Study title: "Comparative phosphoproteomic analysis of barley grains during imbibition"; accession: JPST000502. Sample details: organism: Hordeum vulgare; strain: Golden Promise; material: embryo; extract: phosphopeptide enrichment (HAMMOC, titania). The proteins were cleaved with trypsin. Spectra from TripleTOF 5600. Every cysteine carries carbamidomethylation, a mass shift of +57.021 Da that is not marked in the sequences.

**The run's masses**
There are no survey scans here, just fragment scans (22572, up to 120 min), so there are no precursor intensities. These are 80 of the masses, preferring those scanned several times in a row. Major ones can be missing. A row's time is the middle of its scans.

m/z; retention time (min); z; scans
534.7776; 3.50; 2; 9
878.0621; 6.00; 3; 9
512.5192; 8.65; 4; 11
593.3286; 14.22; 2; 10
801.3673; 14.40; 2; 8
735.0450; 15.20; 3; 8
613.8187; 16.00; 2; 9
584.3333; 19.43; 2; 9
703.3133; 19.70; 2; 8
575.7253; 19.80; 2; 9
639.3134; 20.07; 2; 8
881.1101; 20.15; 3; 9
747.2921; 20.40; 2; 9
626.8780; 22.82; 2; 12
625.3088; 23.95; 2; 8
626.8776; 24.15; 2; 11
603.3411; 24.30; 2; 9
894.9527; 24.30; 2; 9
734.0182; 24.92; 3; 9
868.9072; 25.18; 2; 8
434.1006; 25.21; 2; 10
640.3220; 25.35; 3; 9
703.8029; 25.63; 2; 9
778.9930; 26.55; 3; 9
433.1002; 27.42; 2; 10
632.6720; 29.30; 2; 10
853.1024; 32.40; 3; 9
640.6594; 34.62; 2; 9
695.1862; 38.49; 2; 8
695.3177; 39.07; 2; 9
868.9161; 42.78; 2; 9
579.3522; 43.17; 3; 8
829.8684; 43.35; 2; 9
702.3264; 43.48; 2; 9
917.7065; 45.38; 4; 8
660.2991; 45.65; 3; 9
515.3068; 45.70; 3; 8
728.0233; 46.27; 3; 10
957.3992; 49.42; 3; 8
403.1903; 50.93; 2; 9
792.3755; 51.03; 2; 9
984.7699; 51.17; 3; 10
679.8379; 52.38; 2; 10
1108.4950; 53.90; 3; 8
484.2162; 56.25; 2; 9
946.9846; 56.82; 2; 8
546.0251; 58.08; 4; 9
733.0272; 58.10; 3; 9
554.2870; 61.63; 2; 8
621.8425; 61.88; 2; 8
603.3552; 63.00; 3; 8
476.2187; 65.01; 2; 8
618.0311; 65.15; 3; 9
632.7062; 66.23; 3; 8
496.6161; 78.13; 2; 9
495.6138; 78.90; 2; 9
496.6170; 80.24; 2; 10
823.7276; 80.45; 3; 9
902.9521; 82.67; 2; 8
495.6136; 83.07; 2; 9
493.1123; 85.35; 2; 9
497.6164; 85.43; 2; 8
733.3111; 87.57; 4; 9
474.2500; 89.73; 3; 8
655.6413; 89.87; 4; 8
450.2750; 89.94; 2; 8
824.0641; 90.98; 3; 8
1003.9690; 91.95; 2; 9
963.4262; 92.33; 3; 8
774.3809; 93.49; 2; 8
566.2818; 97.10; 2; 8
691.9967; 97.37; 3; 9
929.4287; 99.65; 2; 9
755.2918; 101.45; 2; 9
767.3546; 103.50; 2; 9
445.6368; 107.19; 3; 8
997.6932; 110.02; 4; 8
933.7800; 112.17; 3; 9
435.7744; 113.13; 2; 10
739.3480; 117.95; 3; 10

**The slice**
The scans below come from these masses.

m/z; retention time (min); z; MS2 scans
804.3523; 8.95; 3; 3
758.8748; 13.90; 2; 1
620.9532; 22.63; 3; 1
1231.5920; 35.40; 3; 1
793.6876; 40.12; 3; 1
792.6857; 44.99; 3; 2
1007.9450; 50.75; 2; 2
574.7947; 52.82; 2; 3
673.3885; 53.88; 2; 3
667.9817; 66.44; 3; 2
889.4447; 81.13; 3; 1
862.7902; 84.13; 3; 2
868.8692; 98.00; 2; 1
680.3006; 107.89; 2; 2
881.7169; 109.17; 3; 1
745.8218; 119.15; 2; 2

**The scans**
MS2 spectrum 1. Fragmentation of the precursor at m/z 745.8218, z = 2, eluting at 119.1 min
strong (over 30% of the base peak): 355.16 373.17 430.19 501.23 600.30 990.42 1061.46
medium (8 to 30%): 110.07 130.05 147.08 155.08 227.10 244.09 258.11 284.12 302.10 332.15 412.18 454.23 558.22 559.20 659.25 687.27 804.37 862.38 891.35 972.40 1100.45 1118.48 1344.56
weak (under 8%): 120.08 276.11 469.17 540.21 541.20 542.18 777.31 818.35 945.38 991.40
Best candidate: AQDQDEGFVAGPEQ
ID confidence: firm
Also possible: -
Ions assigned: 120.08 is imm(F), 130.05 is y1-NH3, 147.08 is y1, 227.10 is PE internal, 244.09 is QD internal, 258.11 is y2-H2O, 284.12 is GPE internal, 302.10 is DEG internal, 355.16 is y3-H2O, 373.17 is y3, 412.18 is y4-H2O, 430.19 is y4, 501.23 is y5, 540.21 is b5-H2O, 541.20 is b5-NH3, 558.22 is b5, 600.30 is y6, 687.27 is b6, 804.37 is y8, 891.35 is b8, 972.40 is b9-H2O, 990.42 is b9, 1061.46 is b10, 1100.45 is b11-H2O, 1118.48 is b11, 1344.56 is b13

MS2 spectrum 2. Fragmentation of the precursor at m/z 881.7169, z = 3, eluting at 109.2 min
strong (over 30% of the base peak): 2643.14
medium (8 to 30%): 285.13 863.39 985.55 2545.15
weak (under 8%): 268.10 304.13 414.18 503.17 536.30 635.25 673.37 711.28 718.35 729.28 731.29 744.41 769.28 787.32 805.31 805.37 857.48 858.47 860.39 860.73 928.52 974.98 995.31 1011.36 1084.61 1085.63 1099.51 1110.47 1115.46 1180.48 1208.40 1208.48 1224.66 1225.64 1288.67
Best candidate: FHEGGS(+79.97)GDQGGVM(+15.99)GM(+15.99)VGALAHEFLK
ID confidence: firm
Also possible: -
Ions assigned: 285.13 is b2, 414.18 is b3, 536.30 is y4, 673.37 is y5, 718.35 is y13^2, 731.29 is b15-H3PO4^2, 744.41 is y6, 769.28 is b8-H3PO4, 857.48 is y7, 860.39 is parent-CH4SO^3, 928.52 is y8, 974.98 is y19^2, 985.55 is y9, 995.31 is b9, 1084.61 is y10, 1110.47 is b12-H3PO4, 1288.67 is y12, 2643.14 is parent

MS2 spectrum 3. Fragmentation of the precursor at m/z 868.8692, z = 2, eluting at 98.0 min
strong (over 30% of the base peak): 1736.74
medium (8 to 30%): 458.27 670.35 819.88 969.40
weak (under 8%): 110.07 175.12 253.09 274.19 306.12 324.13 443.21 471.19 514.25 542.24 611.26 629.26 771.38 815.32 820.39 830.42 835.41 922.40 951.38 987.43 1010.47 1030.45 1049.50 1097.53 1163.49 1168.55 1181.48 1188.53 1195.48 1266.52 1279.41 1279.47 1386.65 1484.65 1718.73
Best candidate: HDAFASGEAT(+79.97)PDPSVR
ID confidence: firm
Also possible: -
Ions assigned: 110.07 is imm(H), 175.12 is y1, 253.09 is b2, 274.19 is y2, 306.12 is b3-H2O, 324.13 is b3, 458.27 is y4, 542.24 is b5, 611.26 is b6-H2O, 629.26 is b6, 670.35 is y6, 815.32 is b8, 819.88 is parent-H3PO4^2, 922.40 is y8, 969.40 is b10-H3PO4, 1010.47 is y10-H3PO4, 1097.53 is y11-H3PO4, 1168.55 is y12-H3PO4, 1181.48 is b12-H3PO4, 1195.48 is y11, 1266.52 is y12, 1279.47 is b12, 1386.65 is y14-H3PO4, 1484.65 is y14, 1736.74 is parent

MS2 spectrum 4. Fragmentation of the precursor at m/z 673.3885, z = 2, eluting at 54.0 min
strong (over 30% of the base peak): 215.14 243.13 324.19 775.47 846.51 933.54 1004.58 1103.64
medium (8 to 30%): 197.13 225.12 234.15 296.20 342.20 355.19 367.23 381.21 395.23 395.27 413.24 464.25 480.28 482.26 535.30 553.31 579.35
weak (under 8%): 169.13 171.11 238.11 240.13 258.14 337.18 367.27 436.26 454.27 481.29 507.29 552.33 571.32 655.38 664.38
Best candidate: EIVASAPVVVFSK
ID confidence: firm
Also possible: -
Ions assigned: 215.14 is a2, 225.12 is b2-H2O, 234.15 is y2, 243.13 is b2, 296.20 is PVV internal, 324.19 is b3-H2O, 342.20 is b3, 355.19 is SAPV internal, 367.23 is APVV internal, 381.21 is y3, 395.23 is b4-H2O, 413.24 is b4, 480.28 is y4, 482.26 is b5-H2O, 552.33 is y11^2, 571.32 is b6, 579.35 is y5, 664.38 is parent-H2O^2, 775.47 is y7, 846.51 is y8, 933.54 is y9, 1004.58 is y10, 1103.64 is y11

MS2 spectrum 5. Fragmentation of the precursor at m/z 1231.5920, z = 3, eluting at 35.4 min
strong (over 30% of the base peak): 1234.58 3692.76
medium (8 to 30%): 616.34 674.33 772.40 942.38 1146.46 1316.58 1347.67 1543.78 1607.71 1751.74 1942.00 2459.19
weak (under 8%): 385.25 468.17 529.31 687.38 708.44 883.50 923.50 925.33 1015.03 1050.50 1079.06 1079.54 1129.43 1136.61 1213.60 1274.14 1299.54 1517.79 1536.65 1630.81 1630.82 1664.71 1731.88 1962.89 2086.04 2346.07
Best candidate: NYGCYGNLGFGLGYAGSPLTSPVLPSS(+79.97)PVASGSPLR
ID confidence: firm
Also possible: -
Ions assigned: 385.25 is y3, 529.31 is y5, 616.34 is y6, 674.33 is y13^2, 687.38 is y7, 772.40 is y15^2, 883.50 is y9, 942.38 is b8, 1015.03 is y20^2, 1050.50 is y10, 1079.06 is y22^2, 1129.43 is b10-NH3, 1136.61 is y12-H3PO4, 1146.46 is b10, 1234.58 is y12, 1274.14 is y26^2, 1299.54 is b12-NH3, 1316.58 is b12, 1347.67 is y13, 1536.65 is b14, 1543.78 is y15, 1607.71 is b15, 1630.82 is y16, 1664.71 is b16, 1731.88 is y17, 1751.74 is b17, 1942.00 is y19, 2086.04 is y21, 2346.07 is b23, 2459.19 is b24, 3692.76 is parent

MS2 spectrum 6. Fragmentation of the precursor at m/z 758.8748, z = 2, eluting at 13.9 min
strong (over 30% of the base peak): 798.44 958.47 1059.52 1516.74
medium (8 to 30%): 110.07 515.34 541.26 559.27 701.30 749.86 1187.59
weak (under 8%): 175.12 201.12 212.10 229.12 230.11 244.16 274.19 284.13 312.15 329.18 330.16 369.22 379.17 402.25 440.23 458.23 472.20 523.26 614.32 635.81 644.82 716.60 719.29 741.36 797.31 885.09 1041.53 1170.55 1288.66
Best candidate: DLTQTCPGELQVR
ID confidence: firm
Also possible: -
Ions assigned: 175.12 is y1, 201.12 is a2, 230.11 is TQ internal, 274.19 is y2, 284.13 is PGE internal, 312.15 is b3-H2O, 402.25 is y3, 458.23 is b4, 515.34 is y4, 541.26 is b5-H2O, 559.27 is b5, 635.81 is y11-H2O^2, 644.82 is y11^2, 701.30 is b6-H2O, 719.29 is b6, 749.86 is parent-H2O^2, 798.44 is y7, 958.47 is y8, 1041.53 is y9-H2O, 1059.52 is y9, 1170.55 is y10-NH3, 1187.59 is y10, 1516.74 is parent

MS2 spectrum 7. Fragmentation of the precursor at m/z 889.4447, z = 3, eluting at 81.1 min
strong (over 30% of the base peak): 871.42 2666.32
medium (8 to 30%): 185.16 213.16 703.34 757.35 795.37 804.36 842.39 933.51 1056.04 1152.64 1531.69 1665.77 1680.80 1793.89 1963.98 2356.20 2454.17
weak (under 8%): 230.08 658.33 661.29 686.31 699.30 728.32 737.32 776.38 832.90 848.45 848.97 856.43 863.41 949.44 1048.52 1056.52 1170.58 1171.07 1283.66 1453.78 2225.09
Best candidate: VINDNFGIIEGLMTTVHAIT(+79.97)ATQK
ID confidence: tentative
Also possible: VINDNFGIIEGLMTTVHAITAT(+79.97)QK [tentative]
Ions assigned (first sequence): 185.16 is a2, 213.16 is b2, 230.08 is ND internal, 686.31 is b6-NH3, 703.34 is b6, 776.38 is y14^2, 795.37 is y7-NH3, 848.45 is y16-H3PO4^2, 856.43 is b8-NH3, 933.51 is y18-H3PO4^2, 949.44 is y8, 1048.52 is y9, 1056.04 is y19^2, 1152.64 is y11-H3PO4, 1170.58 is y21^2, 1283.66 is y12-H3PO4, 1453.78 is y14-H3PO4, 1680.80 is y15, 1793.89 is y16, 1963.98 is y18, 2225.09 is y20, 2356.20 is y22-H3PO4, 2454.17 is y22, 2666.32 is parent

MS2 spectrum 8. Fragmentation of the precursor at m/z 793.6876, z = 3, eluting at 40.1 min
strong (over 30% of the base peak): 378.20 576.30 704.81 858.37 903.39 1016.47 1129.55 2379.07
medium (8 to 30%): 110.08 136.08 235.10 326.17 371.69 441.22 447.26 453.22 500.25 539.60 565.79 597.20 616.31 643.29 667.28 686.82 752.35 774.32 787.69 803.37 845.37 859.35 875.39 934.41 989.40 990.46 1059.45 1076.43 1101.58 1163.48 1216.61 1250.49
Best candidate: MEEERVELLSSSMTT(+79.97)PTSSGK
ID confidence: tentative
Also possible: MEEERVELLSSS(+79.97)MTTPTSSGK [speculative]; MEEERVELLSSSMT(+79.97)TPTSSGK [speculative]
Ions assigned (first sequence): 378.20 is y4, 576.30 is y6, 686.82 is b12-H2O^2, 752.35 is b13-H2O^2, 787.69 is parent-H2O^3, 803.37 is b14-NH3^2, 858.37 is y8, 875.39 is a7, 903.39 is b7, 989.40 is y9, 1016.47 is b8, 1076.43 is y10, 1129.55 is b9, 1163.48 is y11, 1250.49 is y12

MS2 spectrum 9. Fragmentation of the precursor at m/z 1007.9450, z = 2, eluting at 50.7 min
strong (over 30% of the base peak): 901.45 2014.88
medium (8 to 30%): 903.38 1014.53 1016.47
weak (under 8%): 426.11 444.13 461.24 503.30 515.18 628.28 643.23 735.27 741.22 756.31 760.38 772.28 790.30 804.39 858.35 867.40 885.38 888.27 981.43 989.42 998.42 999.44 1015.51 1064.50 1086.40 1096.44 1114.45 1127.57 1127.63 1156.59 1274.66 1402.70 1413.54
Best candidate: S(+79.97)DDSGAQFLIPQSQSGAAR
ID confidence: tentative
Also possible: SDDS(+79.97)GAQFLIPQSQSGAAR [speculative]
Ions assigned (first sequence): 444.13 is b5-H3PO4, 461.24 is y5, 515.18 is b6-H3PO4, 643.23 is b7-H3PO4, 741.22 is b7, 790.30 is b8-H3PO4, 804.39 is y8, 888.27 is b8, 901.45 is y9, 903.38 is b9-H3PO4, 999.44 is parent-NH3^2, 1014.53 is y10, 1016.47 is b10-H3PO4, 1096.44 is b10-H2O, 1114.45 is b10, 1127.63 is y11, 1274.66 is y12, 2014.88 is parent

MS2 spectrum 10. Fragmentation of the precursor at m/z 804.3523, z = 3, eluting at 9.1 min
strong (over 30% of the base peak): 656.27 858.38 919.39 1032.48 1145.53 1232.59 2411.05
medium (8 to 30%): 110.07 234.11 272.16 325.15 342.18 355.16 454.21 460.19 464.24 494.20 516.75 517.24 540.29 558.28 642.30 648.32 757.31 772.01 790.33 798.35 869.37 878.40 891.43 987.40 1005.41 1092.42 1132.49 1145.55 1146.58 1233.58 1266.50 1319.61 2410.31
Best candidate: M(+15.99)EEERVELLSSSM(+15.99)TTPTSS(+79.97)GK
ID confidence: tentative
Also possible: M(+15.99)EEERVELLSSSM(+15.99)TTPTS(+79.97)SGK [tentative]; M(+15.99)EEERVELLSSSM(+15.99)TTPT(+79.97)SSGK [speculative]
Ions assigned (first sequence): 454.21 is y9-H3PO4^2, 460.19 is b7^2, 494.20 is y9-H2O^2, 656.27 is y6, 757.31 is y7, 790.33 is b6, 798.35 is parent-H2O^3, 858.38 is y8, 869.37 is b15-H2O^2, 878.40 is b15^2, 919.39 is b7, 987.40 is y9-H2O, 1005.41 is y9, 1032.48 is b8, 1092.42 is y10, 1132.49 is y20^2, 1145.55 is b9, 1232.59 is b10, 1266.50 is y12, 1319.61 is b11, 2411.05 is parent

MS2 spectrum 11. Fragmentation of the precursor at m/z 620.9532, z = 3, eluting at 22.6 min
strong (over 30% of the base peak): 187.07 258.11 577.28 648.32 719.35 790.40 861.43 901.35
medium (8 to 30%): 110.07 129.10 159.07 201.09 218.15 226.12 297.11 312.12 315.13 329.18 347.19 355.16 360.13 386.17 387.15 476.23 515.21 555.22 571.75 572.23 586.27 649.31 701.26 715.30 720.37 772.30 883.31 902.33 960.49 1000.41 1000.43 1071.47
Best candidate: DAAEGQEAEVAAAATEEAK
ID confidence: firm
Also possible: -
Ions assigned: 187.07 is b2, 201.09 is AE internal, 218.15 is y2, 258.11 is b3, 315.13 is EGQ internal, 329.18 is y3-H2O, 347.19 is y3, 387.15 is b4, 476.23 is y4, 572.23 is b6, 577.28 is y5, 648.32 is y6, 701.26 is b7, 719.35 is y7, 790.40 is y8, 861.43 is y9, 901.35 is b9, 960.49 is y10, 1000.43 is b10, 1071.47 is b11

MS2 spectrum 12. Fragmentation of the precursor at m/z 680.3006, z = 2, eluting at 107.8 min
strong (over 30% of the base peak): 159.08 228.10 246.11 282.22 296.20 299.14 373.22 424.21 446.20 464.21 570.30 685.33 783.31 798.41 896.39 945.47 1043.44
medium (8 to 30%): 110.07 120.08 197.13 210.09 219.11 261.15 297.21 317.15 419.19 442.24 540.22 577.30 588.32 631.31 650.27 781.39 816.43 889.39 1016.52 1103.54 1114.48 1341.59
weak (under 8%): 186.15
Best candidate: TGSAFIDQS(+79.97)PTR
ID confidence: firm
Also possible: -
Ions assigned: 120.08 is imm(F), 159.08 is b2, 228.10 is b3-H2O, 246.11 is b3, 299.14 is b4-H2O, 317.15 is b4, 373.22 is y3, 442.24 is y4-H3PO4, 446.20 is b5-H2O, 464.21 is b5, 540.22 is y4, 570.30 is y5-H3PO4, 577.30 is b6, 631.31 is parent-H3PO4^2, 650.27 is y5-H2O, 685.33 is y6-H3PO4, 783.31 is y6, 798.41 is y7-H3PO4, 896.39 is y7, 945.47 is y8-H3PO4, 1016.52 is y9-H3PO4, 1043.44 is y8, 1103.54 is y10-H3PO4, 1114.48 is y9

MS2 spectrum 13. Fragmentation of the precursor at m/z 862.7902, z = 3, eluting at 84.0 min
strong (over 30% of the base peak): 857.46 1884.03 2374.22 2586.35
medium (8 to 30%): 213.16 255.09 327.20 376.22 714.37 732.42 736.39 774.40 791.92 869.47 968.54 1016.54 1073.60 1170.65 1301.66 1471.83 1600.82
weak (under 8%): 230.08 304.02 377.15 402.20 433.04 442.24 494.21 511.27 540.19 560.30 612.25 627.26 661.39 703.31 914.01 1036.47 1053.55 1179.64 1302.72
Best candidate: VINDNFGIIEGLMTTVHAITATQK
ID confidence: firm
Also possible: -
Ions assigned: 213.16 is b2, 327.20 is b3, 376.22 is y3, 377.15 is DNF internal, 402.20 is TATQ internal, 442.24 is b4, 661.39 is y6, 732.42 is y7, 736.39 is y14^2, 791.92 is y15-H2O^2, 857.46 is y16^2, 914.01 is y17^2, 968.54 is y9, 1170.65 is y11, 1600.82 is y15, 1884.03 is y18, 2374.22 is y22, 2586.35 is parent

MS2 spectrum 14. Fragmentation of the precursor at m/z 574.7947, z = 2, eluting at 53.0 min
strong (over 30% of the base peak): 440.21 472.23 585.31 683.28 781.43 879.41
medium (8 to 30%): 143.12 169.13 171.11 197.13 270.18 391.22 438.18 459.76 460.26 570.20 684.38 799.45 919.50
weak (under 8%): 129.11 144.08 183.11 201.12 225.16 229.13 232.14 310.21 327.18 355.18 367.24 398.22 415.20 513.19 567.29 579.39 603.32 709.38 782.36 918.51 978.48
Best candidate: GLVPVLGGGS(+79.97)GR
ID confidence: firm
Also possible: -
Ions assigned: 143.12 is a2, 169.13 is VP-CO internal, 171.11 is b2, 197.13 is VP internal, 232.14 is y2, 270.18 is b3, 310.21 is LVP internal, 391.22 is y9-H3PO4^2, 415.20 is y5-H3PO4, 440.21 is y9^2, 472.23 is y6-H3PO4, 513.19 is y5, 570.20 is y6, 579.39 is b6, 585.31 is y7-H3PO4, 683.28 is y7, 684.38 is y8-H3PO4, 781.43 is y9-H3PO4, 782.36 is y8, 879.41 is y9, 978.48 is y10

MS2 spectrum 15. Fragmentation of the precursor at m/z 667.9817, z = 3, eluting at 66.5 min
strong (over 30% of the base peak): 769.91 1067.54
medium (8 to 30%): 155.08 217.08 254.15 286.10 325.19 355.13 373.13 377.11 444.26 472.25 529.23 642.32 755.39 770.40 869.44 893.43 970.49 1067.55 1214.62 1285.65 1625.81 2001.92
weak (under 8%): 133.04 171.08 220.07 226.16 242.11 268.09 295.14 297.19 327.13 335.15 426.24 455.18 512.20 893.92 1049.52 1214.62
Best candidate: TDCSPGVAFPTNLLGHCR
ID confidence: firm
Also possible: -
Ions assigned: 133.04 is imm(C(cam)), 155.08 is PG internal, 217.08 is b2, 242.11 is SPG internal, 325.19 is PGVA internal, 335.15 is y2, 377.11 is b3, 426.24 is PTNL internal, 455.18 is y3-NH3, 472.25 is PGVAF internal, 512.20 is y4-NH3, 529.23 is y4, 642.32 is y5, 755.39 is y6, 769.91 is y14^2, 869.44 is y7, 893.43 is y16^2, 970.49 is y8, 1049.52 is y9-H2O, 1067.54 is y9, 1214.62 is y10, 1285.65 is y11, 1625.81 is y15, 2001.92 is parent

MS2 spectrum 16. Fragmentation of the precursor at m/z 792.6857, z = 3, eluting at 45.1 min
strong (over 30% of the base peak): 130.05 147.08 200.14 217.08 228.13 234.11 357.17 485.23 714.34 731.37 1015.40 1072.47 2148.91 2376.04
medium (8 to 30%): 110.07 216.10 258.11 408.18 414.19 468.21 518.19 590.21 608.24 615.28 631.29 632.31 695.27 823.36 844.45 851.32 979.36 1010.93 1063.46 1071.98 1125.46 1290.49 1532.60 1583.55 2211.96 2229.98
Best candidate: NLEGAFVLNQM(+15.99)QPEHDESSSQ
ID confidence: firm
Also possible: -
Ions assigned: 110.07 is imm(H), 130.05 is y1-NH3, 147.08 is y1, 200.14 is a2, 216.10 is y2-H2O, 217.08 is y2-NH3, 228.13 is b2, 234.11 is y2, 357.17 is b3, 408.18 is y4, 414.19 is b4, 468.21 is b5-NH3, 485.23 is b5, 615.28 is b6-NH3, 632.31 is b6, 714.34 is b7-NH3, 731.37 is b7, 823.36 is y14^2, 844.45 is b8, 1015.40 is y9, 1063.46 is b19-NH3^2, 1071.98 is b19^2, 1125.46 is y10-H2O, 1290.49 is y11, 1532.60 is y13, 2148.91 is y19, 2211.96 is b20-H2O, 2229.98 is b20, 2376.04 is parent

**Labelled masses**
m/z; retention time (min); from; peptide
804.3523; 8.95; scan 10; M(+15.99)EEERVELLSSSM(+15.99)TTPTSS(+79.97)GK (site uncertain)
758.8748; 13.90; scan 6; DLTQTCPGELQVR
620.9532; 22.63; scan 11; DAAEGQEAEVAAAATEEAK
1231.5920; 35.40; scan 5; NYGCYGNLGFGLGYAGSPLTSPVLPSS(+79.97)PVASGSPLR
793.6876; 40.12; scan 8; MEEERVELLSSSMTT(+79.97)PTSSGK (site uncertain)
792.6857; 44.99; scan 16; NLEGAFVLNQM(+15.99)QPEHDESSSQ
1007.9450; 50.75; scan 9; S(+79.97)DDSGAQFLIPQSQSGAAR (site uncertain)
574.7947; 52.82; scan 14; GLVPVLGGGS(+79.97)GR
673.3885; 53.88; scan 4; EIVASAPVVVFSK
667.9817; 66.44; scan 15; TDCSPGVAFPTNLLGHCR
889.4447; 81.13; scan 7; VINDNFGIIEGLMTTVHAIT(+79.97)ATQK (site uncertain)
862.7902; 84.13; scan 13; VINDNFGIIEGLMTTVHAITATQK
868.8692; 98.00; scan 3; HDAFASGEAT(+79.97)PDPSVR
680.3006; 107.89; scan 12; TGSAFIDQS(+79.97)PTR
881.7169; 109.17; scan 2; FHEGGS(+79.97)GDQGGVM(+15.99)GM(+15.99)VGALAHEFLK
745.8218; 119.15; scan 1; AQDQDEGFVAGPEQ